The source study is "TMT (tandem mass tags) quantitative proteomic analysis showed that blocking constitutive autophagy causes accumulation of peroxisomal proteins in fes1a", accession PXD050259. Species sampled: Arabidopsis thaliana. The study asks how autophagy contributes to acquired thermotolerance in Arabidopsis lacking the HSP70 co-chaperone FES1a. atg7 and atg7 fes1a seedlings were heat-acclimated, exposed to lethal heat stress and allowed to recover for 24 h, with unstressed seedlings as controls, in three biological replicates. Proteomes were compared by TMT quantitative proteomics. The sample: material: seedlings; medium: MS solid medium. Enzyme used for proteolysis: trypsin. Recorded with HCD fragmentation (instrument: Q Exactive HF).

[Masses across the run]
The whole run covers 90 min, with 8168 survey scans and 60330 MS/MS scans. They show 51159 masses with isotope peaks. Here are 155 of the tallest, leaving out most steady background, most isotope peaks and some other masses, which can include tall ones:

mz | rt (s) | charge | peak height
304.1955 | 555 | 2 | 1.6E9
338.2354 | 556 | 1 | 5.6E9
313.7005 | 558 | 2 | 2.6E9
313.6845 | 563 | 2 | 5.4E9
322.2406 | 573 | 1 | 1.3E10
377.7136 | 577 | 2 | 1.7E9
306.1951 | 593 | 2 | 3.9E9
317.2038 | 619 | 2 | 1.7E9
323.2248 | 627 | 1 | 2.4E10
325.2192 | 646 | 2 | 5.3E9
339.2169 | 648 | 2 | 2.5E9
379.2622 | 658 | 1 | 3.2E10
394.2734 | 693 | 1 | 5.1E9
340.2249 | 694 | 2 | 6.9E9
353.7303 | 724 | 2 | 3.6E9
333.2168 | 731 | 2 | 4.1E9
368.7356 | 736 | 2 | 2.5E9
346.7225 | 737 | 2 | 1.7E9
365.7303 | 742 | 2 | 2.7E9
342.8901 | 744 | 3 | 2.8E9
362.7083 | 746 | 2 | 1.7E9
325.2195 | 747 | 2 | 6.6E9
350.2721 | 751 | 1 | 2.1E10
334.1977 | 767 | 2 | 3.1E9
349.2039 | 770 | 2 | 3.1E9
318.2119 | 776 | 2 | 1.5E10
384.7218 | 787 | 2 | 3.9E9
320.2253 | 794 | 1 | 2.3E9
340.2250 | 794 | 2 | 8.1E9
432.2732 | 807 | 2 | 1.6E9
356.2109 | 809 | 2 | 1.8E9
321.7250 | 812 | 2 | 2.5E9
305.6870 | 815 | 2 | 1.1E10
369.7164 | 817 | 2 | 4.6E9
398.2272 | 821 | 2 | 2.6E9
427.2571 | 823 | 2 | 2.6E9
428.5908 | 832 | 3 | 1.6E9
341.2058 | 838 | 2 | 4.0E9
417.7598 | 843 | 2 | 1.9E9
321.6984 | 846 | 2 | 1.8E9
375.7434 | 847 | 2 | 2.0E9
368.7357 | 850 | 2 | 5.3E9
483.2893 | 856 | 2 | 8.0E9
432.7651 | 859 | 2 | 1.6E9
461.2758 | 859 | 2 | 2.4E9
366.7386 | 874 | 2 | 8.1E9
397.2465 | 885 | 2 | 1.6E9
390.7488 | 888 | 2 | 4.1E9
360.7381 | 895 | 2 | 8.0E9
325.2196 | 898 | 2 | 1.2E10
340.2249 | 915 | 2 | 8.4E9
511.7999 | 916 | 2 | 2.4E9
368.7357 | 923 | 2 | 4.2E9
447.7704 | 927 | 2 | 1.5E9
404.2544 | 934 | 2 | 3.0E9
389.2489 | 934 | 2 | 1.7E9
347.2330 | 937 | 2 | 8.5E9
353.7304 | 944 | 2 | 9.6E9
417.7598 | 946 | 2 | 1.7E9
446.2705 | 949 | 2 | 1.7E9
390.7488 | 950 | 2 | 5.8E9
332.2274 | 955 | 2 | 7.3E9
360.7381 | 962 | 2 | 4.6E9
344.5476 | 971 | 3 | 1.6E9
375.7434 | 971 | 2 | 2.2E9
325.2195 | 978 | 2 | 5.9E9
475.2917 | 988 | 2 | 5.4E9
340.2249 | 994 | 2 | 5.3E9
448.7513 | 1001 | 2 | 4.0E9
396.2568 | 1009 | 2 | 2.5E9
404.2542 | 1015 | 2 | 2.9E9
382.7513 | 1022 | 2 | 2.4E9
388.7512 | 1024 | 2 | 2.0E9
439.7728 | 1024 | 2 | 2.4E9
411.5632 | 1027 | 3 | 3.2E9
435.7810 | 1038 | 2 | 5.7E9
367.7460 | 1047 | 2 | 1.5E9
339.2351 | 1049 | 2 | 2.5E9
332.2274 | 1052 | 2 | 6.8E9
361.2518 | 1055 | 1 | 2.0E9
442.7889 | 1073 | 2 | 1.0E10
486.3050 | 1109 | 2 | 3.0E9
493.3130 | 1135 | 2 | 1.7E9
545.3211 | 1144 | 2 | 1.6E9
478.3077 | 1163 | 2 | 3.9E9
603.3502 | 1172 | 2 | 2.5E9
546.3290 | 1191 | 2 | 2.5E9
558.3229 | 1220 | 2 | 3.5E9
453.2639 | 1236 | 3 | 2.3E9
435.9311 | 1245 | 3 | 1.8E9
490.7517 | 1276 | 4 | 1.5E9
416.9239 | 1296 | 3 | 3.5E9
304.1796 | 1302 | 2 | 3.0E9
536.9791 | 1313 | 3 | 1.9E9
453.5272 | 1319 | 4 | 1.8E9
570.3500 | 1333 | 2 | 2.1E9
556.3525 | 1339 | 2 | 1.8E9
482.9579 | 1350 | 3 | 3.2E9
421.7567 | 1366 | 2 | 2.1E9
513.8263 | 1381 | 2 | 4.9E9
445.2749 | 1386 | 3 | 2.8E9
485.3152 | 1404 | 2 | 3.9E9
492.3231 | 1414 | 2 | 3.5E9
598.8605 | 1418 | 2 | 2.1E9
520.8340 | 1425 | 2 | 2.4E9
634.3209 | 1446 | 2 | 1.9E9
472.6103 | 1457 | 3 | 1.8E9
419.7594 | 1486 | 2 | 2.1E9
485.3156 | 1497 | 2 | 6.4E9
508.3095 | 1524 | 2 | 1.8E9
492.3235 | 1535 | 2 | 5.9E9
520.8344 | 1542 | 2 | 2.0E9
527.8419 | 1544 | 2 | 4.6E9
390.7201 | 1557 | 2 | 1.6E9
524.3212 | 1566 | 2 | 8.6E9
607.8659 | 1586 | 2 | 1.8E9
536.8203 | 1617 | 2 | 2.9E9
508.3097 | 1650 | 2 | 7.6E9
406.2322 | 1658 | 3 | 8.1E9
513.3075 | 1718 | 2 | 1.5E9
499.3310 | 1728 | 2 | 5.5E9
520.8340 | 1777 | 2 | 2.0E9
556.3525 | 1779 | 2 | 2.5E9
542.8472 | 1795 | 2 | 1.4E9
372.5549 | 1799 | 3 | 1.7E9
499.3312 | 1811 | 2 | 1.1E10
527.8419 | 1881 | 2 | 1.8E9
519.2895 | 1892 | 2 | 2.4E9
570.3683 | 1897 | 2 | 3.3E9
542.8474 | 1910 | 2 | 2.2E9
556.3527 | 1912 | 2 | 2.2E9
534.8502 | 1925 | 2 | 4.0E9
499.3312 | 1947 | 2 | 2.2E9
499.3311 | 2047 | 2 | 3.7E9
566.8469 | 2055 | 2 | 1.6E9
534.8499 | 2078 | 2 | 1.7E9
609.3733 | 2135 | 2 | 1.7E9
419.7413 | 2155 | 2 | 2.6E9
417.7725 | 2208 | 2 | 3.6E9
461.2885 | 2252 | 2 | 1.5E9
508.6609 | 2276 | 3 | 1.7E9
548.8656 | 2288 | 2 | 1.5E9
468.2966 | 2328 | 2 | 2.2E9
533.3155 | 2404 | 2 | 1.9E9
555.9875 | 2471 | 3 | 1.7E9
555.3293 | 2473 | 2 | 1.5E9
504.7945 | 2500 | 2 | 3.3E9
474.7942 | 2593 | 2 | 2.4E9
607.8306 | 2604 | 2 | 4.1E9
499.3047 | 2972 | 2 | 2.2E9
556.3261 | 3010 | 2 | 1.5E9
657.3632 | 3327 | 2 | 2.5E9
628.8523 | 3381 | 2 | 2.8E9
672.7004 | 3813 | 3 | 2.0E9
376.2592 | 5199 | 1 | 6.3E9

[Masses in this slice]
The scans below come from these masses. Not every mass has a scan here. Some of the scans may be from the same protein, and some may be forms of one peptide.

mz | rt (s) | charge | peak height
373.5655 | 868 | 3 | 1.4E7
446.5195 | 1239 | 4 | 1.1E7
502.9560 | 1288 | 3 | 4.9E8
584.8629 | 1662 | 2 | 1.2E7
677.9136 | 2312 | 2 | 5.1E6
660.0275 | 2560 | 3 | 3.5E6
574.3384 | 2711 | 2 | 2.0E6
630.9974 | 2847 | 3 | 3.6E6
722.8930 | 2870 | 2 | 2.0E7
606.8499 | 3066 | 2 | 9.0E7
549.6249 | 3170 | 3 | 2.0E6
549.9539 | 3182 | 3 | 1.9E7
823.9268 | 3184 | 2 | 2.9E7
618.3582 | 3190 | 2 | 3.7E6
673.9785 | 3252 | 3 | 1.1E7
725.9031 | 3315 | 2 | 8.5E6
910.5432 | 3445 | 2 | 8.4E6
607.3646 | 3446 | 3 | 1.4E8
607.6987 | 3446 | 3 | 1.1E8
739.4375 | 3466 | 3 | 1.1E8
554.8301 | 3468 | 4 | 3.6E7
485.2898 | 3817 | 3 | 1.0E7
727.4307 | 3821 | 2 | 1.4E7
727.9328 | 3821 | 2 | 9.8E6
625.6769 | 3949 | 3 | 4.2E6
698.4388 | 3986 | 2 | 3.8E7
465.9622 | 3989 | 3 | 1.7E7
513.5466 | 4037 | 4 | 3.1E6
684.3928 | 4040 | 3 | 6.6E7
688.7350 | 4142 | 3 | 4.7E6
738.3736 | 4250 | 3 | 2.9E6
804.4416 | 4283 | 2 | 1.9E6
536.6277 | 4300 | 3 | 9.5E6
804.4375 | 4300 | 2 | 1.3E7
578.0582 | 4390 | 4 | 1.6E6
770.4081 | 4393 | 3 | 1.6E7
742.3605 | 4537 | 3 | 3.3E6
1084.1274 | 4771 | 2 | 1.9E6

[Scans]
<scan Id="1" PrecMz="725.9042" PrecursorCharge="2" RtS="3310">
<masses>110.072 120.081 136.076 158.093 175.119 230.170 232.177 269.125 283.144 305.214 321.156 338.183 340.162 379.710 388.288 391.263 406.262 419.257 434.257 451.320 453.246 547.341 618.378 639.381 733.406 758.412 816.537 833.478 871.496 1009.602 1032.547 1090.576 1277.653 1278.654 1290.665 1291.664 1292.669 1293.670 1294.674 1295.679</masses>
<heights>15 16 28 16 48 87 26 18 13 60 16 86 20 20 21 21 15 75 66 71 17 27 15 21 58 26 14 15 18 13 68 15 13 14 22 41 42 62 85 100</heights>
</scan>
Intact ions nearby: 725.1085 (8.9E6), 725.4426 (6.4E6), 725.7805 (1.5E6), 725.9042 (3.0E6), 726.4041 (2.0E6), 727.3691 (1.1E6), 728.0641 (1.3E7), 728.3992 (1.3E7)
Annotated peaks: [(175.119, "y1 +R"), (338.183, "y2 +Y"), (1032.547, "y9"), (419.257, "b1 +(tmtpro)-N"), (758.412, "b5"), (871.496, "b6 +L"), (158.093, "y1-NH3"), (321.156, "y2-NH3"), (391.263, "a1"), (269.125, "int. PGN"), (340.162, "int. PGNA"), (453.246, "int. PGNAL"), (136.076, "Y immonium"), (305.214, "cleaved tag")]
Top hit: (tmtpro)-NPGNALLEYR
Certainty: 0.99
Close rivals: -
From: D-glycerate 3-kinase, chloroplastic (GLYK, Q944I4)

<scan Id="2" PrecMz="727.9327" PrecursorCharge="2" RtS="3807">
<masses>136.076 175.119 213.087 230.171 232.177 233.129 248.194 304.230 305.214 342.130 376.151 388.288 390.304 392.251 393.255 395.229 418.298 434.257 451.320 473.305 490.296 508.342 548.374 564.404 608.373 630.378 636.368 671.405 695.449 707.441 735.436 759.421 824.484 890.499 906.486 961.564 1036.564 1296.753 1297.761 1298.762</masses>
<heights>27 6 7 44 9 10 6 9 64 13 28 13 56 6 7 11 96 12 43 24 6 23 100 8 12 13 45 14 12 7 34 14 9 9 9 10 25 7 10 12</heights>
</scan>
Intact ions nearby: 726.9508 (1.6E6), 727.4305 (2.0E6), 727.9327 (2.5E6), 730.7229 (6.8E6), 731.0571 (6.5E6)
Annotated peaks: [(451.320, "y1 +K(tmtpro)"), (548.374, "y2 +P"), (824.484, "y4 +EF"), (1036.564, "y6 +PD"), (418.298, "b1 +(tmtpro)-L"), (630.378, "b3 +PD"), (759.421, "b4 +E"), (906.486, "b5 +F"), (390.304, "a1"), (213.087, "int. PD"), (342.130, "int. PDE"), (305.214, "cleaved tag")]
Top hit: (tmtpro)-LPDEFPK(tmtpro) as its M+1 isotope
Certainty: 0.98
Close rivals: -
From: Uracil phosphoribosyltransferase, chloroplastic (UPP, Q9M336)

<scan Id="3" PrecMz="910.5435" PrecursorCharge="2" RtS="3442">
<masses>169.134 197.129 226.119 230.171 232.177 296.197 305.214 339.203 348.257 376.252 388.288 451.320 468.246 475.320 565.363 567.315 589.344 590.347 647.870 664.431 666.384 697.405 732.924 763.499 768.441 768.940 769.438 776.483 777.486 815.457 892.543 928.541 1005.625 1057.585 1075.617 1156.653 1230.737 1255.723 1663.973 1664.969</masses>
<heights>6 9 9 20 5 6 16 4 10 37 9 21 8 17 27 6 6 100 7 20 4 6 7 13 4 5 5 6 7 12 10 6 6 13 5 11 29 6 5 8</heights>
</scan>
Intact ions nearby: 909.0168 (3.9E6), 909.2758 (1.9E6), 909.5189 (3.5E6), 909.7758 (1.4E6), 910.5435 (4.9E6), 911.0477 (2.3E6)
Annotated peaks: [(451.320, "y1 +K(tmtpro)"), (565.363, "y2 +N"), (664.431, "y3 +V"), (763.499, "y4 +V"), (892.543, "y5 +E"), (1005.625, "y6 +L"), (1230.737, "y8 +PQ"), (376.252, "b1 +(tmtpro)-A"), (475.320, "b2 +V"), (590.347, "b3 +D"), (815.457, "b5 +PQ"), (928.541, "b6 +L"), (1057.585, "b7 +E"), (1156.653, "b8 +V"), (1255.723, "b9 +V"), (348.257, "a1"), (226.119, "int. PQ"), (339.203, "int. PQL"), (468.246, "int. PQLE"), (567.315, "int. PQLEV"), (666.384, "int. PQLEVV"), (305.214, "cleaved tag")]
Top hit: (tmtpro)-AVDPQLEVVNK(tmtpro)
Certainty: 0.99
Close rivals: -
From: D-glycerate 3-kinase, chloroplastic (GLYK, Q944I4)

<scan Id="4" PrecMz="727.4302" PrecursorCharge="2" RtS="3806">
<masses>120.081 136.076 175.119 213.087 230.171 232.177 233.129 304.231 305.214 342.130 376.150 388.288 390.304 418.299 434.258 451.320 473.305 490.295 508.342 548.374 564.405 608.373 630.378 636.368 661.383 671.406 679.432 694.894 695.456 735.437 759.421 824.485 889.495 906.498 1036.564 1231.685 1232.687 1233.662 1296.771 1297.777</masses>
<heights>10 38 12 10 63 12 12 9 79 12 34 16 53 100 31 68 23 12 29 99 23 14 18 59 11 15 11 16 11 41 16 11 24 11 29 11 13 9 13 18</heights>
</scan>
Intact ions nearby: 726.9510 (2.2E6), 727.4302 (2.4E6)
Annotated peaks: [(451.320, "y1 +K(tmtpro)"), (548.374, "y2 +P"), (824.485, "y4 +EF"), (1036.564, "y6 +PD"), (418.299, "b1 +(tmtpro)-L"), (630.378, "b3 +PD"), (759.421, "b4 +E"), (906.498, "b5 +F"), (390.304, "a1"), (342.130, "int. PDE"), (120.081, "F immonium"), (305.214, "cleaved tag")]
Top hit: (tmtpro)-LPDEFPK(tmtpro)
Certainty: 0.98
Close rivals: -
From: Uracil phosphoribosyltransferase, chloroplastic (UPP, Q9M336)

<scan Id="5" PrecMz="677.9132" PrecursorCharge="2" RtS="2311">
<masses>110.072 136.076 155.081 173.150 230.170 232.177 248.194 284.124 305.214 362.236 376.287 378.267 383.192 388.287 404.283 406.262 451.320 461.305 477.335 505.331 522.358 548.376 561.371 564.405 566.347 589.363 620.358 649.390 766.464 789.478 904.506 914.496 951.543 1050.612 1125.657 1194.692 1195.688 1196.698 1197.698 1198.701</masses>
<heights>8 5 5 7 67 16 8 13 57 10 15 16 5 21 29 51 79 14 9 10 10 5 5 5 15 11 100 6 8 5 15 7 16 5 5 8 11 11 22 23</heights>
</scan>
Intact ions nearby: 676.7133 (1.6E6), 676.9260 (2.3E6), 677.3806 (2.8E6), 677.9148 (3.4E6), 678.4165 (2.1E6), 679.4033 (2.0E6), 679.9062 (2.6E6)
Annotated peaks: [(451.320, "y1 +K(tmtpro)"), (566.347, "y2 +D"), (766.464, "y4 +SI"), (951.543, "y6 +GQ"), (404.283, "b1 +(tmtpro)-V"), (461.305, "b2 +G"), (589.363, "b3 +Q"), (789.478, "b5 +SI"), (904.506, "b6 +D"), (376.287, "a1"), (561.371, "a3"), (305.214, "cleaved tag")]
Top hit: (tmtpro)-VGQSIDK(tmtpro)
Certainty: 0.60
Close rivals: none of these [0.40]
From: D-glycerate 3-kinase, chloroplastic (GLYK, Q944I4), if the peptide is right

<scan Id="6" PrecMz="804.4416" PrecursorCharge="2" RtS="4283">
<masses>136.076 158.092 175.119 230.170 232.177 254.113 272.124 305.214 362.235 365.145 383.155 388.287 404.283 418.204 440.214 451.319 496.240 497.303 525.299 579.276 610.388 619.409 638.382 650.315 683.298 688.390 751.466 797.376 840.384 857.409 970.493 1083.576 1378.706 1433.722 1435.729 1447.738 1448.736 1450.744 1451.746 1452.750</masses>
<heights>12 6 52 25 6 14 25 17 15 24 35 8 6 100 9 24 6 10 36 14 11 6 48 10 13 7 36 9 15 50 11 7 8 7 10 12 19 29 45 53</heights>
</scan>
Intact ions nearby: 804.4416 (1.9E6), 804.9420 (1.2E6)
Annotated peaks: [(175.119, "y1 +R"), (418.204, "y4 +AGD"), (857.409, "y9"), (970.493, "y10 +I"), (1083.576, "y11 +I"), (362.235, "b1 +(tmtpro)-G"), (525.299, "b2 +Y"), (638.382, "b3 +I"), (751.466, "b4 +I"), (158.092, "y1-NH3"), (840.384, "y9-NH3"), (497.303, "a2"), (610.388, "a3"), (440.214, "int. PGLGD"), (136.076, "Y immonium"), (305.214, "cleaved tag")]
Top hit: (tmtpro)-GYIIPGLGDAGDR
Certainty: 0.99
Close rivals: -
From: Uracil phosphoribosyltransferase, chloroplastic (UPP, Q9M336)

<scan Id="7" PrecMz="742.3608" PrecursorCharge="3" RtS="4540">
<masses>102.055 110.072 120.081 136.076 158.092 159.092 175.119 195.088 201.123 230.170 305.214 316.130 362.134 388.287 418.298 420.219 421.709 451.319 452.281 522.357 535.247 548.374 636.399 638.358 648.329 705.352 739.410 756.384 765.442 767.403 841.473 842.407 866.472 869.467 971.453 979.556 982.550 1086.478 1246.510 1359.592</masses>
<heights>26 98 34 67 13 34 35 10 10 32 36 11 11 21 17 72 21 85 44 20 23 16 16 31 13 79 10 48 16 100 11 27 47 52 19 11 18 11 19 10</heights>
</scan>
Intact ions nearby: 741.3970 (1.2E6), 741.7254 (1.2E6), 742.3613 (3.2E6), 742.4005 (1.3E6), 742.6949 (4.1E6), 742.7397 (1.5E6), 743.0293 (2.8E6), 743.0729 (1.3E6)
Annotated peaks: [(175.119, "y1 +R"), (420.219, "y4 +STG"), (535.247, "y5 +D"), (648.329, "y6 +I"), (705.352, "y7 +G"), (842.407, "y8 +H"), (421.709, "y8^2+"), (971.453, "y9 +E"), (1086.478, "y10 +D"), (1246.510, "y11 +C(cam)"), (1359.592, "y12 +I"), (452.281, "b1 +(tmtpro)-F"), (638.358, "b2 +W"), (767.403, "b3 +E"), (866.472, "b4 +V"), (979.556, "b5 +I"), (158.092, "y1-NH3"), (739.410, "a3"), (195.088, "int. HG"), (316.130, "int. WE"), (102.055, "E immonium"), (110.072, "H immonium"), (120.081, "F immonium"), (159.092, "W immonium"), (305.214, "cleaved tag")]
Top hit: (tmtpro)-FWEVIC(cam)DEHGIDSTGR
Certainty: 0.99
Close rivals: -
From: Tubulin beta-5 chain (TUBB5, P29513)
Likely co-fragmented peptide: (tmtpro)-SSGYGLIYDTVENAK(tmtpro) [z=3] - y1 451.319, y2 522.357, y3 636.399, b5 756.384, y4 765.442, b6 869.467, b7 982.550

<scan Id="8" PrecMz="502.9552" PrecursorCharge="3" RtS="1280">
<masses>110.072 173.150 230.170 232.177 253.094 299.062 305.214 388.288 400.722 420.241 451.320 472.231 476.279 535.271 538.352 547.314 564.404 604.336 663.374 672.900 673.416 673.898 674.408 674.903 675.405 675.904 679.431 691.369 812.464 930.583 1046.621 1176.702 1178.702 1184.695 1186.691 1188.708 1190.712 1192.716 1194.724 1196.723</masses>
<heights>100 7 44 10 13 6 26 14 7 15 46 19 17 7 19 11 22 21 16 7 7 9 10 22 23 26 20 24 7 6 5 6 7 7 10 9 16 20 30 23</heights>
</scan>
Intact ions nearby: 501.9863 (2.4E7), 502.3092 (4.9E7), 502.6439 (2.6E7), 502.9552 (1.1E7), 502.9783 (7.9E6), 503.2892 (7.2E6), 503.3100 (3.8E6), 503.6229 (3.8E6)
Annotated peaks: [(451.320, "y1 +K(tmtpro)"), (564.404, "y2 +L"), (679.431, "y3 +D"), (476.279, "b2 +(tmtpro)-GN"), (547.314, "b3 +A"), (604.336, "b4 +G"), (691.369, "b5 +S"), (472.231, "b7^2+ +HD"), (663.374, "a5"), (110.072, "H immonium"), (305.214, "cleaved tag")]
Top hit: (tmtpro)-GNAGSHDLK(tmtpro)
Certainty: 0.99
Close rivals: -
From: D-glycerate 3-kinase, chloroplastic (GLYK, Q944I4)

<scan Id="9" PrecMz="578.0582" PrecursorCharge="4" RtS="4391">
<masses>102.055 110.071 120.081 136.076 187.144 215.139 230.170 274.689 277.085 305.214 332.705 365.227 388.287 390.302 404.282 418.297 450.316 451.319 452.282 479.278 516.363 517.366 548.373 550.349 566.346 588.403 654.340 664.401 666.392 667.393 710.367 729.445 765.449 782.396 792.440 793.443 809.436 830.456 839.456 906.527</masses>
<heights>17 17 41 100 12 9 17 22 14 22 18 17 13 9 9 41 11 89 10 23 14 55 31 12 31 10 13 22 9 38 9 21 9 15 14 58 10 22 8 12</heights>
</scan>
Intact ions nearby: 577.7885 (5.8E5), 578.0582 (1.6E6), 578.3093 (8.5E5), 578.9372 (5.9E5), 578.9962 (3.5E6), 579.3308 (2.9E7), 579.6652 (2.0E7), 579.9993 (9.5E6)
Annotated peaks: [(451.319, "y1 +K(tmtpro)"), (548.373, "y2 +P"), (274.689, "y2^2+"), (452.282, "b1 +(tmtpro)-F"), (654.340, "b3 +SD"), (782.396, "b4 +Q"), (120.081, "F immonium"), (136.076, "Y immonium"), (305.214, "cleaved tag")]
Top hit: (tmtpro)-FSDQYTLTIDSADPK(tmtpro)
Certainty: 0.90
Close rivals: -
From: Signal peptidase complex subunit 2 (At2g39960, P58684)

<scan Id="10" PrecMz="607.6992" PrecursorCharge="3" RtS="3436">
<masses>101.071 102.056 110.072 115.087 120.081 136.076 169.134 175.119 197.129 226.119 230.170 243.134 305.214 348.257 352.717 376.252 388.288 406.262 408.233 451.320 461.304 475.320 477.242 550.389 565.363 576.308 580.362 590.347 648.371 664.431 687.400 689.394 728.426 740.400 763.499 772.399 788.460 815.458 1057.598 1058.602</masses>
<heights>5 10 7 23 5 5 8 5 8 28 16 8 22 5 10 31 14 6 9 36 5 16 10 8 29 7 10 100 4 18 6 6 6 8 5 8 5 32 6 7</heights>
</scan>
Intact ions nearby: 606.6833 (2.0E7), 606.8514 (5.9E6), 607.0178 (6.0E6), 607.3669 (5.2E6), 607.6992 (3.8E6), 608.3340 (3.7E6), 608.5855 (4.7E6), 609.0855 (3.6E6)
Annotated peaks: [(451.320, "y1 +K(tmtpro)"), (565.363, "y2 +N"), (664.431, "y3 +V"), (763.499, "y4 +V"), (376.252, "b1 +(tmtpro)-A"), (475.320, "b2 +V"), (590.347, "b3 +D"), (687.400, "b4 +P"), (815.458, "b5 +Q"), (348.257, "a1"), (226.119, "int. PQ"), (243.134, "int. LE"), (101.071, "Q immonium"), (102.056, "E immonium"), (305.214, "cleaved tag")]
Top hit: (tmtpro)-AVDPQLEVVNK(tmtpro) as its M+1 isotope
Certainty: 0.99
Close rivals: -
From: D-glycerate 3-kinase, chloroplastic (GLYK, Q944I4)

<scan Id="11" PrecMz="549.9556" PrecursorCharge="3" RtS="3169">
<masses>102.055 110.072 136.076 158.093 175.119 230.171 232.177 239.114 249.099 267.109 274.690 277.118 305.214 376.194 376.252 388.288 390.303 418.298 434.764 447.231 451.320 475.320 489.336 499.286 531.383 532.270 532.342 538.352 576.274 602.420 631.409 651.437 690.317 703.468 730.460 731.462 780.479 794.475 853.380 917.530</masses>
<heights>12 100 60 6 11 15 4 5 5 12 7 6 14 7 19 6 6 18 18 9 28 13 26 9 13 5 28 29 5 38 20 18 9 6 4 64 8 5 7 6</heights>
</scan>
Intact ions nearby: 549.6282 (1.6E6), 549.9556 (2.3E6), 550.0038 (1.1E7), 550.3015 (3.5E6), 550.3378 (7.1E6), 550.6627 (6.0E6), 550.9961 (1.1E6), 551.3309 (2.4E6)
Annotated peaks: [(175.119, "y1 +R"), (376.194, "y4 +SGG"), (447.231, "y5 +A"), (576.274, "y6 +E"), (690.317, "y7 +N"), (853.380, "y8 +Y"), (418.298, "b1 +(tmtpro)-I"), (532.342, "b2 +N"), (631.409, "b3 +V"), (794.475, "b4 +Y"), (158.093, "y1-NH3"), (390.303, "a1"), (102.055, "E immonium"), (136.076, "Y immonium"), (305.214, "cleaved tag")]
Top hit: (tmtpro)-INVYYNEASGGR as its M+1 isotope
Certainty: 0.99
Close rivals: -
From: Tubulin beta-5 chain (TUBB5, P29513) (or a close relative)

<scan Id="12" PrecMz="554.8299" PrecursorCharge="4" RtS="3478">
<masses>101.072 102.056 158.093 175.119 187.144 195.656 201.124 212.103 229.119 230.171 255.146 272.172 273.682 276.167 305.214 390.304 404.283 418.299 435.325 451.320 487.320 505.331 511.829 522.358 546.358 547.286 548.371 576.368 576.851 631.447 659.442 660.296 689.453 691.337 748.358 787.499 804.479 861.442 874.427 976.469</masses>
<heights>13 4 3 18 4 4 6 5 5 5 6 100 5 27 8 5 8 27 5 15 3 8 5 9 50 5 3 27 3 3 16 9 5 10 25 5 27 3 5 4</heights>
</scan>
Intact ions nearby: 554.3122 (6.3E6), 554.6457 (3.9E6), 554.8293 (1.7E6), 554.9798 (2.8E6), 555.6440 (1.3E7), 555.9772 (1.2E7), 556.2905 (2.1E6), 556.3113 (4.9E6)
Annotated peaks: [(451.320, "y1 +K(tmtpro)"), (522.358, "y2 +A"), (511.829, "b4^2+"), (505.331, "y2-NH3"), (102.056, "E immonium"), (305.214, "cleaved tag")]
Top hit: (tmtpro)-GDLK(tmtpro)EVSEEVAK(tmtpro)
Certainty: 0.90
Close rivals: -
From: Large ribosomal subunit protein uL10y (RPP0B, Q42112) (or a close relative)

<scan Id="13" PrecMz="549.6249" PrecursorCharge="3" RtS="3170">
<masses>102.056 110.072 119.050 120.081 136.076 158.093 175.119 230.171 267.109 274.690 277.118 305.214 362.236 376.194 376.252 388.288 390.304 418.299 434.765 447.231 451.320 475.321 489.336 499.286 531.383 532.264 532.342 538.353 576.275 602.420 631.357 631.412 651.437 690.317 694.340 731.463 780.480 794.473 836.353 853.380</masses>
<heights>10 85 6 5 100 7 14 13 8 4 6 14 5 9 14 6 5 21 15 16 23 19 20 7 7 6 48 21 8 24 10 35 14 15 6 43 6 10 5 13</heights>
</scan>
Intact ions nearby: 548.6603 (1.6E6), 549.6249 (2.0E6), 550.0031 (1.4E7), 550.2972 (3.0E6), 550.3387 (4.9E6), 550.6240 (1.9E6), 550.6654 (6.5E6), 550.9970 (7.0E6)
Annotated peaks: [(175.119, "y1 +R"), (376.194, "y4 +SGG"), (447.231, "y5 +A"), (576.275, "y6 +E"), (690.317, "y7 +N"), (853.380, "y8 +Y"), (418.299, "b1 +(tmtpro)-I"), (532.342, "b2 +N"), (631.412, "b3 +V"), (794.473, "b4 +Y"), (158.093, "y1-NH3"), (836.353, "y8-NH3"), (390.304, "a1"), (102.056, "E immonium"), (136.076, "Y immonium"), (305.214, "cleaved tag")]
Top hit: (tmtpro)-INVYYNEASGGR
Certainty: 0.90
Close rivals: -
From: Tubulin beta-5 chain (TUBB5, P29513) (or a close relative)

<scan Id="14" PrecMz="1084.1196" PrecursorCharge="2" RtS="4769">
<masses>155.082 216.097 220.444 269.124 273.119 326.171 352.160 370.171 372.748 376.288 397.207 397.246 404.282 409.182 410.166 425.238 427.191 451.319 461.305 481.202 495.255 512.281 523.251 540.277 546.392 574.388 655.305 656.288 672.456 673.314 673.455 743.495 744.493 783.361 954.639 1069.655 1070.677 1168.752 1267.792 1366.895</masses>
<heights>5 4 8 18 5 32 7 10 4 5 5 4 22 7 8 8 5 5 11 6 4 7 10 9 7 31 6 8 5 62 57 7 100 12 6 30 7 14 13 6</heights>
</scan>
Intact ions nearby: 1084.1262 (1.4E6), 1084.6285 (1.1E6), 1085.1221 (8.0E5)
Annotated peaks: [(673.314, "y7"), (404.282, "b1 +(tmtpro)-V"), (461.305, "b2 +G"), (574.388, "b3 +L"), (673.455, "b4 +V"), (744.493, "b5 +A"), (1069.655, "b8 +PID"), (1267.792, "b10 +VV"), (655.305, "y7-H2O"), (656.288, "y7-NH3"), (783.361, "y8-H2O"), (376.288, "a1"), (546.392, "a3"), (155.082, "int. PG"), (216.097, "int. NT"), (269.124, "int. PGN"), (273.119, "int. GNT"), (326.171, "int. PID"), (370.171, "int. PGNT"), (397.207, "int. APID"), (425.238, "int. PIDV"), (427.191, "int. PGNTG"), (540.277, "int. PGNTGL")]
Top hit: (tmtpro)-VGLVAPIDVVVQPGNTGLD
Certainty: 0.99
Close rivals: -
From: Large ribosomal subunit protein uL10y (RPP0B, Q42112) (or a close relative)

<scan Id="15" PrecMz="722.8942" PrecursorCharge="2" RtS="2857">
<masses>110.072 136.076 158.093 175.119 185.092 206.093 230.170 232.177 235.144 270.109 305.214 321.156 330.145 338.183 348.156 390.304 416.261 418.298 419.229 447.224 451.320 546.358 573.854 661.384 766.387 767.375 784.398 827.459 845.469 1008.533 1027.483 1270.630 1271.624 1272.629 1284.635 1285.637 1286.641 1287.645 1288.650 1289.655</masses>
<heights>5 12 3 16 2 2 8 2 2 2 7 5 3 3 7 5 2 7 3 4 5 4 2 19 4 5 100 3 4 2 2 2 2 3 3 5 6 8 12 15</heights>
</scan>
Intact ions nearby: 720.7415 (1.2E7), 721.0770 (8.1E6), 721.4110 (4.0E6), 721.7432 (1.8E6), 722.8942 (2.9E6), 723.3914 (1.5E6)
Annotated peaks: [(175.119, "y1 +R"), (338.183, "y2 +Y"), (784.398, "y6"), (1027.483, "y8 +QD"), (418.298, "b1 +(tmtpro)-I"), (546.358, "b2 +Q"), (661.384, "b3 +D"), (845.469, "b5 +PS"), (1008.533, "b6 +Y"), (158.093, "y1-NH3"), (321.156, "y2-NH3"), (766.387, "y6-H2O"), (767.375, "y6-NH3"), (827.459, "b5-H2O"), (390.304, "a1"), (185.092, "int. PS"), (330.145, "int. PSY-H2O"), (348.156, "int. PSY"), (447.224, "int. PSYV"), (136.076, "Y immonium"), (305.214, "cleaved tag")]
Top hit: (tmtpro)-IQDPSYVYR
Certainty: 0.99
Close rivals: -
From: D-glycerate 3-kinase, chloroplastic (GLYK, Q944I4)

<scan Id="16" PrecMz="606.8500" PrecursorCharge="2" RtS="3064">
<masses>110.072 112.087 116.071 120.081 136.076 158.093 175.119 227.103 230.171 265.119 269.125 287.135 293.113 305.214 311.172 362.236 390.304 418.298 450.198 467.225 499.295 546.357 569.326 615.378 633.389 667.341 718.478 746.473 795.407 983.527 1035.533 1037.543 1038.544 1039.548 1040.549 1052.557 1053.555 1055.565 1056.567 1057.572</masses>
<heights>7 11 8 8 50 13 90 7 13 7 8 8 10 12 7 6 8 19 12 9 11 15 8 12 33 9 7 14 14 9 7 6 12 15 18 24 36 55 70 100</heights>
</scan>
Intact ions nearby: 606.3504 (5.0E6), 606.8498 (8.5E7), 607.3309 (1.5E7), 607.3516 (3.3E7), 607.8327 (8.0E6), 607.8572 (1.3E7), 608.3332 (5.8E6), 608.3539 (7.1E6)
Annotated peaks: [(175.119, "y1 +R"), (467.225, "y3 +YE"), (667.341, "y5 +SI"), (795.407, "y6 +Q"), (418.298, "b1 +(tmtpro)-L"), (546.357, "b2 +Q"), (633.389, "b3 +S"), (746.473, "b4 +I"), (158.093, "y1-NH3"), (287.135, "y2-NH3"), (450.198, "y3-NH3"), (615.378, "b3-H2O"), (390.304, "a1"), (718.478, "a4"), (112.087, "R-NH3 immonium"), (136.076, "Y immonium"), (305.214, "cleaved tag")]
Top hit: (tmtpro)-LQSIYER
Certainty: 0.99
Close rivals: -
From: ABC transporter F family member 1 (ABCF1, Q9FJH6)

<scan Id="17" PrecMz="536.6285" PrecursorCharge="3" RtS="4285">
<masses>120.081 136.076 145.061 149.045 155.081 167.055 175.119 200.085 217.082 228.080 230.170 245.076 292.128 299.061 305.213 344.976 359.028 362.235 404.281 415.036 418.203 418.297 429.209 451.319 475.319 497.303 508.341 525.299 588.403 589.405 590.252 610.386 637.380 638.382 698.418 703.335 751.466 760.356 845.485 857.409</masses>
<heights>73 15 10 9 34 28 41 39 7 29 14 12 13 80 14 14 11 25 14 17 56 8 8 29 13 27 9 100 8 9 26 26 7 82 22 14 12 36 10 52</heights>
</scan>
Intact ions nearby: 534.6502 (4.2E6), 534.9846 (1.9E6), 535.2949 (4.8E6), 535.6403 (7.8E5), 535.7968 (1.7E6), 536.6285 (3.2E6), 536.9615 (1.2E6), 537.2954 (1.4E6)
Same neutral mass as scan 6, in a different charge state and at about the same time. The peaks in common include that scan's b1, b2, b3, b4, y1, y4 and y9.
Annotated peaks: [(175.119, "y1 +R"), (418.203, "y4 +AGD"), (590.252, "y6 +GD"), (703.335, "y7 +L"), (760.356, "y8 +G"), (857.409, "y9 +P"), (429.209, "y9^2+"), (362.235, "b1 +(tmtpro)-G"), (525.299, "b2 +Y"), (638.382, "b3 +I"), (751.466, "b4 +I"), (497.303, "a2"), (610.386, "a3"), (155.081, "int. PG"), (136.076, "Y immonium"), (305.213, "cleaved tag")]
Top hit: (tmtpro)-GYIIPGLGDAGDR
Certainty: 0.99
Close rivals: -
From: Uracil phosphoribosyltransferase, chloroplastic (UPP, Q9M336)

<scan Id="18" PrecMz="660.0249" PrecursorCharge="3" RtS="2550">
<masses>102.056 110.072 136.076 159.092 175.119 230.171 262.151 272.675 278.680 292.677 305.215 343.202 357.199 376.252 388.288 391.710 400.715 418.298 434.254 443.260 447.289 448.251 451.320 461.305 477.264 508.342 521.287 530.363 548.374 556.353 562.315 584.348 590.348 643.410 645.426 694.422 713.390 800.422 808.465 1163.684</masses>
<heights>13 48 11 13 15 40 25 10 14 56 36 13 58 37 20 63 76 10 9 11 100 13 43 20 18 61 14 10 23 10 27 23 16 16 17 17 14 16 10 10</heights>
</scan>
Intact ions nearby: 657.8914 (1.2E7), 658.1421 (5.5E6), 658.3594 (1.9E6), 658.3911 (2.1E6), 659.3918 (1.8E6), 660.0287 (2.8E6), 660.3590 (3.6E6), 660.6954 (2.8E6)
Annotated peaks: [(451.320, "y1 +K(tmtpro)"), (508.342, "y2 +G"), (694.422, "y3 +W"), (808.465, "y4 +N"), (376.252, "b1 +(tmtpro)-A"), (447.289, "b2 +A"), (584.348, "b3 +H"), (292.677, "b3^2+"), (713.390, "b4 +E"), (357.199, "b4^2+"), (800.422, "b5 +S"), (400.715, "b5^2+"), (521.287, "b7^2+ +IQ"), (391.710, "b5-H2O^2+"), (448.251, "b6-H2O^2+"), (556.353, "a3"), (102.056, "E immonium"), (110.072, "H immonium"), (159.092, "W immonium"), (305.215, "cleaved tag")]
Top hit: (tmtpro)-AAHESIQENWGK(tmtpro)
Certainty: 0.99
Close rivals: -
From: Omega-6 fatty acid desaturase, chloroplastic (FAD6, P46312)

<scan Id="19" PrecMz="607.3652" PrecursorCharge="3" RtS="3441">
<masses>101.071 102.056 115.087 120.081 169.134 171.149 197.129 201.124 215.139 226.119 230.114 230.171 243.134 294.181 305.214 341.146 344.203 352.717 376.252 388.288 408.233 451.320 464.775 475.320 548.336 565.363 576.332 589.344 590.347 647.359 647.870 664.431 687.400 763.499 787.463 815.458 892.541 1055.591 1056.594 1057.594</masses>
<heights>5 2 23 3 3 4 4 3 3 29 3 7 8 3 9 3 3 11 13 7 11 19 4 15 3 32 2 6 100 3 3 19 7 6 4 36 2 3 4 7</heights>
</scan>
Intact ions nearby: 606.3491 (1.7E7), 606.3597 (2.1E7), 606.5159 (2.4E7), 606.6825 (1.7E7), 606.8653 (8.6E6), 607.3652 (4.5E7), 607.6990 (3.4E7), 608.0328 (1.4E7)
Same neutral mass as scan 3, at another charge and at about the same time. The peaks in common include scan 3's b3, b5, b7, y1, y2, y3, y4 and y5.
Annotated peaks: [(451.320, "y1 +K(tmtpro)"), (565.363, "y2 +N"), (664.431, "y3 +V"), (763.499, "y4 +V"), (892.541, "y5 +E"), (376.252, "b1 +(tmtpro)-A"), (475.320, "b2 +V"), (590.347, "b3 +D"), (687.400, "b4 +P"), (815.458, "b5 +Q"), (1057.594, "b7 +LE"), (548.336, "y2-NH3"), (787.463, "a5"), (215.139, "int. LE-CO"), (226.119, "int. PQ"), (243.134, "int. LE"), (341.146, "int. DPQ"), (101.071, "Q immonium"), (102.056, "E immonium"), (305.214, "cleaved tag")]
Top hit: (tmtpro)-AVDPQLEVVNK(tmtpro)
Certainty: 0.99
Close rivals: -
From: D-glycerate 3-kinase, chloroplastic (GLYK, Q944I4)

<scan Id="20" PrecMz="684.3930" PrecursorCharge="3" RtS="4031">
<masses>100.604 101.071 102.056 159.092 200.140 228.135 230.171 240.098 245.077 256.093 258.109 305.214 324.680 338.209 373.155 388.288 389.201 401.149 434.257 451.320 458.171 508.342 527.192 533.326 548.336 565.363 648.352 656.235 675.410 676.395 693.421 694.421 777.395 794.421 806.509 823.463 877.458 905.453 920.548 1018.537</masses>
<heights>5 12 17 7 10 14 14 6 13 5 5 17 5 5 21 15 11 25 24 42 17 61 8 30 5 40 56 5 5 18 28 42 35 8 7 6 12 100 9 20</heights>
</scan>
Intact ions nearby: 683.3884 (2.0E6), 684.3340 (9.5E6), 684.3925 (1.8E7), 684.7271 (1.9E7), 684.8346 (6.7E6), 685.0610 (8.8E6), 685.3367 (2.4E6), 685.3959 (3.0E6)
Annotated peaks: [(451.320, "y1 +K(tmtpro)"), (565.363, "y2 +N"), (693.421, "y3 +Q"), (806.509, "y4 +I"), (920.548, "y5 +N"), (434.257, "b1 +(tmtpro)-E"), (533.326, "b2 +V"), (648.352, "b3 +D"), (777.395, "b4 +E"), (905.453, "b5 +Q"), (1018.537, "b6 +I"), (548.336, "y2-NH3"), (675.410, "y3-H2O"), (676.395, "y3-NH3"), (877.458, "a5"), (200.140, "int. LN-CO"), (228.135, "int. LN"), (240.098, "int. EQ-H2O"), (245.077, "int. DE"), (258.109, "int. EQ"), (101.071, "Q immonium"), (102.056, "E immonium"), (305.214, "cleaved tag")]
Top hit: (tmtpro)-EVDEQILNIQNK(tmtpro)
Certainty: 0.99
Close rivals: -
From: Tubulin beta-5 chain (TUBB5, P29513)

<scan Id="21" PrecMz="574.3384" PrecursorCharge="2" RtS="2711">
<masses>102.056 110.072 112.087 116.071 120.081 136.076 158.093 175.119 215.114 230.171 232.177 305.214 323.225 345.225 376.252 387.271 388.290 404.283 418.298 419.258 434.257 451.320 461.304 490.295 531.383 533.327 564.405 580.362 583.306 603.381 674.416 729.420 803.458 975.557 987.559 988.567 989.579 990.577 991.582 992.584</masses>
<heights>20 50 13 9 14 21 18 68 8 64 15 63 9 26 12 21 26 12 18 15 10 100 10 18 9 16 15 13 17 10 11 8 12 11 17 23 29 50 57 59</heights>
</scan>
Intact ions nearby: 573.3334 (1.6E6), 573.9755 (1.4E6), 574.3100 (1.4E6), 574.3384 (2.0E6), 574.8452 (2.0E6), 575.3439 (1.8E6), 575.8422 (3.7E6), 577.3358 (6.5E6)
Annotated peaks: [(175.119, "y1 +R"), (345.225, "y3 +LG"), (729.420, "y7"), (419.258, "b1 +(tmtpro)-N"), (490.295, "b2 +A"), (603.381, "b3 +I"), (674.416, "b4 +A"), (803.458, "b5 +E"), (158.093, "y1-NH3"), (215.114, "y2-NH3"), (102.056, "E immonium"), (112.087, "R-NH3 immonium"), (305.214, "cleaved tag")]
Top hit: (tmtpro)-NAIAELGR
Certainty: 0.90
Close rivals: -
From: Uracil phosphoribosyltransferase, chloroplastic (UPP, Q9M336)

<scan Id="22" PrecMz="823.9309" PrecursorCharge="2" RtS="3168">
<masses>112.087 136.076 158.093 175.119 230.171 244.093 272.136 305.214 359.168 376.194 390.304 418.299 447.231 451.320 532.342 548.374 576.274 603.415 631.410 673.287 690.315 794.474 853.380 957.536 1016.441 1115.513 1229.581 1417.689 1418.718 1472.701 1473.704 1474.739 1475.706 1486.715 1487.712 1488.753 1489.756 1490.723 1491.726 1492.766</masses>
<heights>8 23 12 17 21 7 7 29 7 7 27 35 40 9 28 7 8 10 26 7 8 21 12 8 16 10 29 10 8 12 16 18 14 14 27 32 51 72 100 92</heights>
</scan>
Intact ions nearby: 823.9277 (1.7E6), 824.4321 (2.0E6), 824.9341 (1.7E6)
Same neutral mass as scan 13, at another charge and at about the same time. Recurring here: that scan's b3, b4, y1, y4, y5, y6, y7 and y8.
Annotated peaks: [(175.119, "y1 +R"), (376.194, "y4 +SGG"), (447.231, "y5 +A"), (576.274, "y6 +E"), (690.315, "y7 +N"), (853.380, "y8 +Y"), (1016.441, "y9 +Y"), (1115.513, "y10 +V"), (418.299, "b1 +(tmtpro)-I"), (532.342, "b2 +N"), (631.410, "b3 +V"), (794.474, "b4 +Y"), (957.536, "b5 +Y"), (158.093, "y1-NH3"), (272.136, "y3-NH3"), (359.168, "y4-NH3"), (673.287, "y7-NH3"), (390.304, "a1"), (603.415, "a3"), (112.087, "R-NH3 immonium"), (136.076, "Y immonium"), (305.214, "cleaved tag")]
Top hit: (tmtpro)-INVYYNEASGGR
Certainty: 0.99
Close rivals: -
From: Tubulin beta-5 chain (TUBB5, P29513) (or a close relative)

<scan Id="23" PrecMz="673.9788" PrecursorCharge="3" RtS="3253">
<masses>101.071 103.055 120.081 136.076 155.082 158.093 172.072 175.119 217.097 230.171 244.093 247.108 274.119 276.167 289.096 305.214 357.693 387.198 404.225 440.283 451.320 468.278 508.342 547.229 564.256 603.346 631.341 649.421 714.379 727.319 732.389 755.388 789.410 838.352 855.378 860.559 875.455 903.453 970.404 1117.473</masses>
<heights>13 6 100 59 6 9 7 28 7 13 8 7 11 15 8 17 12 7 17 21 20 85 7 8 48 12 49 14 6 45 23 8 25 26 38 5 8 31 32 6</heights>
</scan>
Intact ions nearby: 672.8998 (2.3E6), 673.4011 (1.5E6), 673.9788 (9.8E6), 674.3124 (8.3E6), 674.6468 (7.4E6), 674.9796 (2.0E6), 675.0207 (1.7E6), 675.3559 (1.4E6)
Annotated peaks: [(175.119, "y1 +R"), (276.167, "y2 +T"), (404.225, "y3 +Q"), (564.256, "y4 +C(cam)"), (727.319, "y5 +Y"), (855.378, "y6 +Q"), (970.404, "y7 +D"), (1117.473, "y8 +F"), (468.278, "b1 +(tmtpro)-Y"), (631.341, "b2 +Y"), (732.389, "b3 +T"), (789.410, "b4 +G"), (903.453, "b5 +N"), (158.093, "y1-NH3"), (387.198, "y3-NH3"), (547.229, "y4-NH3"), (274.119, "y4-NH3^2+"), (838.352, "y6-NH3"), (714.379, "b3-H2O"), (440.283, "a1"), (603.346, "a2"), (875.455, "a5"), (172.072, "int. GN"), (244.093, "int. DQ"), (289.096, "int. C(cam)Q"), (101.071, "Q immonium"), (120.081, "F immonium"), (136.076, "Y immonium"), (305.214, "cleaved tag")]
Top hit: (tmtpro)-YYTGNFDQYC(cam)QTR
Certainty: 0.99
Close rivals: -
From: ABC transporter F family member 1 (ABCF1, Q9FJH6)

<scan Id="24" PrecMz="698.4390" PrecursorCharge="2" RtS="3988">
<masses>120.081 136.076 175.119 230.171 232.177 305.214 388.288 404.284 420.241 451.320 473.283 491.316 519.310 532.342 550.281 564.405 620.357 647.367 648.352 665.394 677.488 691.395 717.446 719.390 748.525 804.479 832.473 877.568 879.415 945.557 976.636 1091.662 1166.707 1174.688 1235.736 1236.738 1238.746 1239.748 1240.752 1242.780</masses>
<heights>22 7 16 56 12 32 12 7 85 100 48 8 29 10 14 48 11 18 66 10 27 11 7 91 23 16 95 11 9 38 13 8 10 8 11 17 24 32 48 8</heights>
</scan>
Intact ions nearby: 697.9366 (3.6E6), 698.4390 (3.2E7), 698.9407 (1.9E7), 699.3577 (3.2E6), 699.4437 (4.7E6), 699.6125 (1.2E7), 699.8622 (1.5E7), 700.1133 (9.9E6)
Annotated peaks: [(451.320, "y1 +K(tmtpro)"), (564.405, "y2 +I"), (677.488, "y3 +L"), (748.525, "y4 +A"), (877.568, "y5 +E"), (976.636, "y6 +V"), (420.241, "b1 +(tmtpro)-D"), (519.310, "b2 +V"), (648.352, "b3 +E"), (719.390, "b4 +A"), (832.473, "b5 +L"), (945.557, "b6 +I"), (491.316, "a2"), (620.357, "a3"), (691.395, "a4"), (804.479, "a5"), (305.214, "cleaved tag")]
Top hit: (tmtpro)-DVEALIK(tmtpro)
Certainty: 0.99
Close rivals: -
From: Signal peptidase complex subunit 2 (At2g39960, P58684)

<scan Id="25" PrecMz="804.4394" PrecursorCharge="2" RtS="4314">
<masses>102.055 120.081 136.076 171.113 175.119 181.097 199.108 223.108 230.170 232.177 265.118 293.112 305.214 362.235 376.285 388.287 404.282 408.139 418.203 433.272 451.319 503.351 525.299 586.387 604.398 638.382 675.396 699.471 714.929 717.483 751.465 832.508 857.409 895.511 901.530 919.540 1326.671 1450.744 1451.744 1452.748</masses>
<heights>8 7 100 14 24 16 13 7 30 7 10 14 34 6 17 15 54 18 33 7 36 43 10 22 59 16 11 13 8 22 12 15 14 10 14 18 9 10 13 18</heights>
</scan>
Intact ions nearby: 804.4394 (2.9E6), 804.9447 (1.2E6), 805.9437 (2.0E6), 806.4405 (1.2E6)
The same neutral mass as scan 17, in a different charge state and at about the same time. Shared peaks include scan 17's b1, b2, b3, b4, y1, y4 and y9.
Annotated peaks: [(175.119, "y1 +R"), (418.203, "y4 +AGD"), (857.409, "y9"), (362.235, "b1 +(tmtpro)-G"), (525.299, "b2 +Y"), (638.382, "b3 +I"), (751.465, "b4 +I"), (136.076, "Y immonium"), (305.214, "cleaved tag")]
Top hit: (tmtpro)-GYIIPGLGDAGDR
Certainty: 0.99
Close rivals: -
From: Uracil phosphoribosyltransferase, chloroplastic (UPP, Q9M336)

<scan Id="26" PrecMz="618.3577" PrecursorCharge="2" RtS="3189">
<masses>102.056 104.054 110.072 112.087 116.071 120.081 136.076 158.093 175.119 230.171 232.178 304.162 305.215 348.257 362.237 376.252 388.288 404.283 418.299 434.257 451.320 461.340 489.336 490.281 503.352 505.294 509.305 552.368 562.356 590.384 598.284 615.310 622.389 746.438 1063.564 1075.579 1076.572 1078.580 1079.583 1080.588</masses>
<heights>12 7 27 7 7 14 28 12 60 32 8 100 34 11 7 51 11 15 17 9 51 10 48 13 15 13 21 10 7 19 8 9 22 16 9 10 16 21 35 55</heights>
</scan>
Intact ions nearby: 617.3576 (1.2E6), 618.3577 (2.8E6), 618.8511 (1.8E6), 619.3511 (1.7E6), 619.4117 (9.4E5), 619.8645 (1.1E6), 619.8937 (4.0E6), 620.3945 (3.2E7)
Annotated peaks: [(175.119, "y1 +R"), (490.281, "y4 +IAM"), (418.299, "b1 +(tmtpro)-L"), (746.438, "b4 +QAE"), (158.093, "y1-NH3"), (102.056, "E immonium"), (104.054, "M immonium"), (112.087, "R-NH3 immonium"), (305.215, "cleaved tag")]
Top hit: (tmtpro)-LQAEIAMR
Certainty: 0.90
Close rivals: -
From: D-glycerate 3-kinase, chloroplastic (GLYK, Q944I4)

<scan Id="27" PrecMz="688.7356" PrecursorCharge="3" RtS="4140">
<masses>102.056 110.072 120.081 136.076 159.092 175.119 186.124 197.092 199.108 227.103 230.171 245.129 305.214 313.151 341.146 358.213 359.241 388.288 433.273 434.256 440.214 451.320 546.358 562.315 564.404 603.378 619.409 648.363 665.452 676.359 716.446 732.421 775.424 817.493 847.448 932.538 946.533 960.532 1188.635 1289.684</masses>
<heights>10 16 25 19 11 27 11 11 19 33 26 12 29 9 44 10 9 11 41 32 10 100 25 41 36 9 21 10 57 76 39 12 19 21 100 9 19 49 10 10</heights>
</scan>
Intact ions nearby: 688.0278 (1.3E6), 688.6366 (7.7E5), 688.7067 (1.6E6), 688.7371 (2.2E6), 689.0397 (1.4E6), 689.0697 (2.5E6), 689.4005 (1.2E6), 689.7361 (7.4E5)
Annotated peaks: [(451.320, "y1 +K(tmtpro)"), (564.404, "y2 +L"), (665.452, "y3 +T"), (433.273, "b1 +(tmtpro)-Q"), (546.358, "b2 +I"), (603.378, "b3 +G"), (732.421, "b4 +E"), (847.448, "b5 +D"), (960.532, "b6 +L"), (932.538, "a6"), (341.146, "int. PEN"), (440.214, "int. PENV"), (102.056, "E immonium"), (305.214, "cleaved tag")]
Top hit: (tmtpro)-QIGEDLPENVTLK(tmtpro)
Certainty: 0.99
Close rivals: -
From: Omega-6 fatty acid desaturase, chloroplastic (FAD6, P46312)
Likely co-fragmented peptide: (tmtpro)-EQNVTGNAETPFLLAR [z=3] - y1 175.119, y3 359.241, b2 562.315, b3 676.359, y6 716.446, b4 775.424, y7 817.493, y8 946.533, y11 1188.635, y12 1289.684

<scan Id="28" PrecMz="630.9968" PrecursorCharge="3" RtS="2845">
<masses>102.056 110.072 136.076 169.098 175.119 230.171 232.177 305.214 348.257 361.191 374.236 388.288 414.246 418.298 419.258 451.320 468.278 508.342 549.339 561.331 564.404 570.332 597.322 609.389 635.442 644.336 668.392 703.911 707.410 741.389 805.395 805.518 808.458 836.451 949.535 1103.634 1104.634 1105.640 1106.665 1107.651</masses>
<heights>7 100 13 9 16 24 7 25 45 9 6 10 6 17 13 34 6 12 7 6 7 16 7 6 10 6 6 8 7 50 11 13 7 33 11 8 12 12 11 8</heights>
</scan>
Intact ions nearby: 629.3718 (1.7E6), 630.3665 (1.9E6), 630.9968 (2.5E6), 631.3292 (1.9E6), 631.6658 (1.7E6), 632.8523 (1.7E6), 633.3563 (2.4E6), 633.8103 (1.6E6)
Annotated peaks: [(175.119, "y1 +R"), (805.395, "y7"), (418.298, "b1 +(tmtpro)-L"), (549.339, "b2 +M"), (707.410, "b4 +TG"), (836.451, "b5 +E"), (949.535, "b6 +L"), (414.246, "y4-CH4SO"), (644.336, "y6-CH4SO"), (741.389, "y7-CH4SO"), (808.458, "a5"), (102.056, "E immonium"), (110.072, "H immonium"), (305.214, "cleaved tag")]
Top hit: (tmtpro)-LMTGELHPTEGM(ox)VR
Certainty: 0.99
Close rivals: -
From: ABC transporter F family member 1 (ABCF1, Q9FJH6)

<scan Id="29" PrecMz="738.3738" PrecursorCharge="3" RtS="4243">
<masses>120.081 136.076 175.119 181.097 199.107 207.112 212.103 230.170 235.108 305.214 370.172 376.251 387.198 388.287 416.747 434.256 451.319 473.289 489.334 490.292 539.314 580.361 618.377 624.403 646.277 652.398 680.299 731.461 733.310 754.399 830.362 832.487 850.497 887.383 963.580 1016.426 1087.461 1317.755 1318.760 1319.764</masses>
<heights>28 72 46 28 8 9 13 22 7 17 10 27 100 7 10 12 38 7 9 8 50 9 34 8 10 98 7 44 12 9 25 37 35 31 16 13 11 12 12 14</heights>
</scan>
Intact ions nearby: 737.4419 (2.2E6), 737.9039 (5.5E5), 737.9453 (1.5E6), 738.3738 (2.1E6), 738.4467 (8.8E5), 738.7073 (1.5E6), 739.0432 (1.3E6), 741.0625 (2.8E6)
Annotated peaks: [(175.119, "y1 +R"), (387.198, "y3 +PD"), (646.277, "y6 +GSD"), (733.310, "y7 +S"), (830.362, "y8 +P"), (887.383, "y9 +G"), (1016.426, "y10 +E"), (1087.461, "y11 +A"), (376.251, "b1 +(tmtpro)-A"), (539.314, "b2 +Y"), (652.398, "b3 +L"), (850.497, "b5 +PT"), (963.580, "b6 +L"), (370.172, "y3-NH3"), (832.487, "b5-H2O"), (624.403, "a3"), (181.097, "int. PT-H2O"), (199.107, "int. PT"), (207.112, "int. YA-CO"), (235.108, "int. YA"), (136.076, "Y immonium"), (305.214, "cleaved tag")]
Top hit: (tmtpro)-AYLPTLYAEGPSGSDPDR
Certainty: 0.99
Close rivals: -
From: D-glycerate 3-kinase, chloroplastic (GLYK, Q944I4)

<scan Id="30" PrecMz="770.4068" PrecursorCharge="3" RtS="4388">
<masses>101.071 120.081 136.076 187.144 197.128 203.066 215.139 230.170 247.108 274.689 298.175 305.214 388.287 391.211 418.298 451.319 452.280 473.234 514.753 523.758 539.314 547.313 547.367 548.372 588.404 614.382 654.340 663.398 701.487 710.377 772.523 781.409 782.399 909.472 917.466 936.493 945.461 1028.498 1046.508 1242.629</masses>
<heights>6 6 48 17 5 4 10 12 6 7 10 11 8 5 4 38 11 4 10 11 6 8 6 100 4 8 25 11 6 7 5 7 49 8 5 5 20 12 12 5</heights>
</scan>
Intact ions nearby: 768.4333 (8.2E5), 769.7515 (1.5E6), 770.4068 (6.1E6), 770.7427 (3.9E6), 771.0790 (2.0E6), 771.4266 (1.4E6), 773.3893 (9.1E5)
The same neutral mass as scan 9, in a different charge state and at about the same time. The peaks in common include that scan's b1, b3, b4, y1, y2 and y2^2+.
Annotated peaks: [(451.319, "y1 +K(tmtpro)"), (548.372, "y2 +P"), (274.689, "y2^2+"), (663.398, "y3 +D"), (936.493, "y6 +DSA"), (452.280, "b1 +(tmtpro)-F"), (539.314, "b2 +S"), (654.340, "b3 +D"), (782.399, "b4 +Q"), (945.461, "b5 +Y"), (1046.508, "b6 +T"), (1028.498, "b6-H2O"), (1242.629, "b8-H2O"), (917.466, "a5"), (187.144, "int. TL-CO"), (197.128, "int. TL-H2O"), (203.066, "int. SD"), (215.139, "int. TL"), (101.071, "Q immonium"), (120.081, "F immonium"), (136.076, "Y immonium"), (305.214, "cleaved tag")]
Top hit: (tmtpro)-FSDQYTLTIDSADPK(tmtpro)
Certainty: 0.99
Close rivals: -
From: Signal peptidase complex subunit 2 (At2g39960, P58684)
Likely co-fragmented peptide: (tmtpro)-GNAYAQIAIGTDDVYK(tmtpro) [z=3] - b3 547.313, y2 614.382, b4 710.377, b5 781.409, b6 909.472

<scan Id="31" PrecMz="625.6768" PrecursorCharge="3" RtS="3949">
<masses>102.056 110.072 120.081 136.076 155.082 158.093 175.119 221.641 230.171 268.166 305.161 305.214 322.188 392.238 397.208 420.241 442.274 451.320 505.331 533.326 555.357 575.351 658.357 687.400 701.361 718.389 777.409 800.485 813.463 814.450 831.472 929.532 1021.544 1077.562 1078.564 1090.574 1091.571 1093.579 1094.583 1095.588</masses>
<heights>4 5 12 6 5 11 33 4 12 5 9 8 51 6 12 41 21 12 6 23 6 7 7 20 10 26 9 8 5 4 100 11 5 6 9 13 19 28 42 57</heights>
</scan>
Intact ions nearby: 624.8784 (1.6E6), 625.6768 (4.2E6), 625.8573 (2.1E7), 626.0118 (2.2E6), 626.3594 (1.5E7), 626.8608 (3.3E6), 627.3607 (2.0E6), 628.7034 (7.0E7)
Annotated peaks: [(175.119, "y1 +R"), (575.351, "y5"), (777.409, "y7 +SD"), (442.274, "b1 +(tmtpro)-H"), (221.641, "b1^2+"), (555.357, "b2 +I"), (392.238, "b4^2+ +LD"), (158.093, "y1-NH3"), (102.056, "E immonium"), (110.072, "H immonium"), (305.214, "cleaved tag")]
Top hit: (tmtpro)-HILDESVSDIVTSR
Certainty: 0.85
Close rivals: (tmtpro)-HLLDESVSDIVTSR [0.05]
I/L variants: identical fragment masses.
From: Signal peptidase complex subunit 2 (At2g39960, P58684)
Likely co-fragmented peptide: (tmtpro)-DIPGIEFR [z=2] - y2 322.188, b2 533.326, b4 687.400, y6 718.389, b5 800.485, y7 831.472, b6 929.532

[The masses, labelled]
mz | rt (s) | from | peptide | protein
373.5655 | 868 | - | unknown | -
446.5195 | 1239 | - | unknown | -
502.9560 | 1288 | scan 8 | (tmtpro)-GNAGSHDLK(tmtpro) | GLYK
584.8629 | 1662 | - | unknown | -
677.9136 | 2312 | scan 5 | (tmtpro)-VGQSIDK(tmtpro) (uncertain) | GLYK, if the peptide is right
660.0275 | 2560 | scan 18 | (tmtpro)-AAHESIQENWGK(tmtpro) | FAD6
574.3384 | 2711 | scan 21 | (tmtpro)-NAIAELGR | UPP
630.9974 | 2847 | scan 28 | (tmtpro)-LMTGELHPTEGM(ox)VR | ABCF1
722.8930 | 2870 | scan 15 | (tmtpro)-IQDPSYVYR | GLYK
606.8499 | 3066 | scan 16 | (tmtpro)-LQSIYER | ABCF1
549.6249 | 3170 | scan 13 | (tmtpro)-INVYYNEASGGR | TUBB5 (or a close relative)
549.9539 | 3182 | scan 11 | (tmtpro)-INVYYNEASGGR as its M+1 isotope | TUBB5 (or a close relative)
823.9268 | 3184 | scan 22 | (tmtpro)-INVYYNEASGGR | TUBB5 (or a close relative)
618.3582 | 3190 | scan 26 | (tmtpro)-LQAEIAMR | GLYK
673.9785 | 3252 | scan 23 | (tmtpro)-YYTGNFDQYC(cam)QTR | ABCF1
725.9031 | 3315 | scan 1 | (tmtpro)-NPGNALLEYR | GLYK
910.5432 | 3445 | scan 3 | (tmtpro)-AVDPQLEVVNK(tmtpro) | GLYK
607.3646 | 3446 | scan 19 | (tmtpro)-AVDPQLEVVNK(tmtpro) | GLYK
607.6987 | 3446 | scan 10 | (tmtpro)-AVDPQLEVVNK(tmtpro) as its M+1 isotope | GLYK
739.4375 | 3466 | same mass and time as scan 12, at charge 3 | (tmtpro)-GDLK(tmtpro)EVSEEVAK(tmtpro) | RPP0B (or a close relative)
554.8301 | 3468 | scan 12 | (tmtpro)-GDLK(tmtpro)EVSEEVAK(tmtpro) | RPP0B (or a close relative)
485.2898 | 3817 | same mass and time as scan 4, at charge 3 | (tmtpro)-LPDEFPK(tmtpro) | UPP
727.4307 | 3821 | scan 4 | (tmtpro)-LPDEFPK(tmtpro) | UPP
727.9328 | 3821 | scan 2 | (tmtpro)-LPDEFPK(tmtpro) as its M+1 isotope | UPP
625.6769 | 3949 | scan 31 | (tmtpro)-HILDESVSDIVTSR | At2g39960
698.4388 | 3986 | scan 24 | (tmtpro)-DVEALIK(tmtpro) | At2g39960
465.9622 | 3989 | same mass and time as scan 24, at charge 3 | (tmtpro)-DVEALIK(tmtpro) | At2g39960
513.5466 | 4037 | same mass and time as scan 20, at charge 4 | (tmtpro)-EVDEQILNIQNK(tmtpro) | TUBB5
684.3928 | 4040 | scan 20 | (tmtpro)-EVDEQILNIQNK(tmtpro) | TUBB5
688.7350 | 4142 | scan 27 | (tmtpro)-QIGEDLPENVTLK(tmtpro) | FAD6
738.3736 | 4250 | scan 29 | (tmtpro)-AYLPTLYAEGPSGSDPDR | GLYK
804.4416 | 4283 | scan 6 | (tmtpro)-GYIIPGLGDAGDR | UPP
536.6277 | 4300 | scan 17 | (tmtpro)-GYIIPGLGDAGDR | UPP
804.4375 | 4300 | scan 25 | (tmtpro)-GYIIPGLGDAGDR | UPP
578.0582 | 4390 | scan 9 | (tmtpro)-FSDQYTLTIDSADPK(tmtpro) | At2g39960
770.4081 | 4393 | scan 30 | (tmtpro)-FSDQYTLTIDSADPK(tmtpro) | At2g39960
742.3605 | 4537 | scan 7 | (tmtpro)-FWEVIC(cam)DEHGIDSTGR | TUBB5
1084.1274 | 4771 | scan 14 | (tmtpro)-VGLVAPIDVVVQPGNTGLD | RPP0B (or a close relative)

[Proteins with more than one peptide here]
- Scans 1, 3, 8, 10, 15, 19, 26 and 29: 6 peptides of D-glycerate 3-kinase, chloroplastic (GLYK, Q944I4). These scans cover residues 261-279, 349-359, 380-388, 391-398 and 423-440 of its 456 residues. Scan 5 may belong here too.
- Scans 2, 4, 6, 17, 21 and 25: 3 peptides of Uracil phosphoribosyltransferase, chloroplastic (UPP, Q9M336). These scans cover residues 108-115, 197-203 and 274-286 of its 296 residues.
- Scans 7, 11, 13, 20 and 22: 3 peptides of Tubulin beta-5 chain (TUBB5, P29513). These scans cover residues 20-35, 48-59 and 326-337 of its 449 residues. 1 of the peptides could also come from a close relative.
- Scans 9, 24, 30 and 31: 3 peptides of Signal peptidase complex subunit 2 (At2g39960, P58684). These scans cover residues 26-39, 129-143 and 175-181 of its 192 residues.
- Scans 12 and 14: 2 peptides of Large ribosomal subunit protein uL10y (RPP0B, Q42112). These scans cover residues 95-106 and 115-133 of its 320 residues. Each could also come from a close relative.
- Scans 16, 23 and 28: 3 peptides of ABC transporter F family member 1 (ABCF1, Q9FJH6). These scans cover residues 173-179, 289-301 and 425-438 of its 595 residues.
- Scans 18 and 27: 2 peptides of Omega-6 fatty acid desaturase, chloroplastic (FAD6, P46312). These scans cover residues 96-108 and 383-394 of its 448 residues.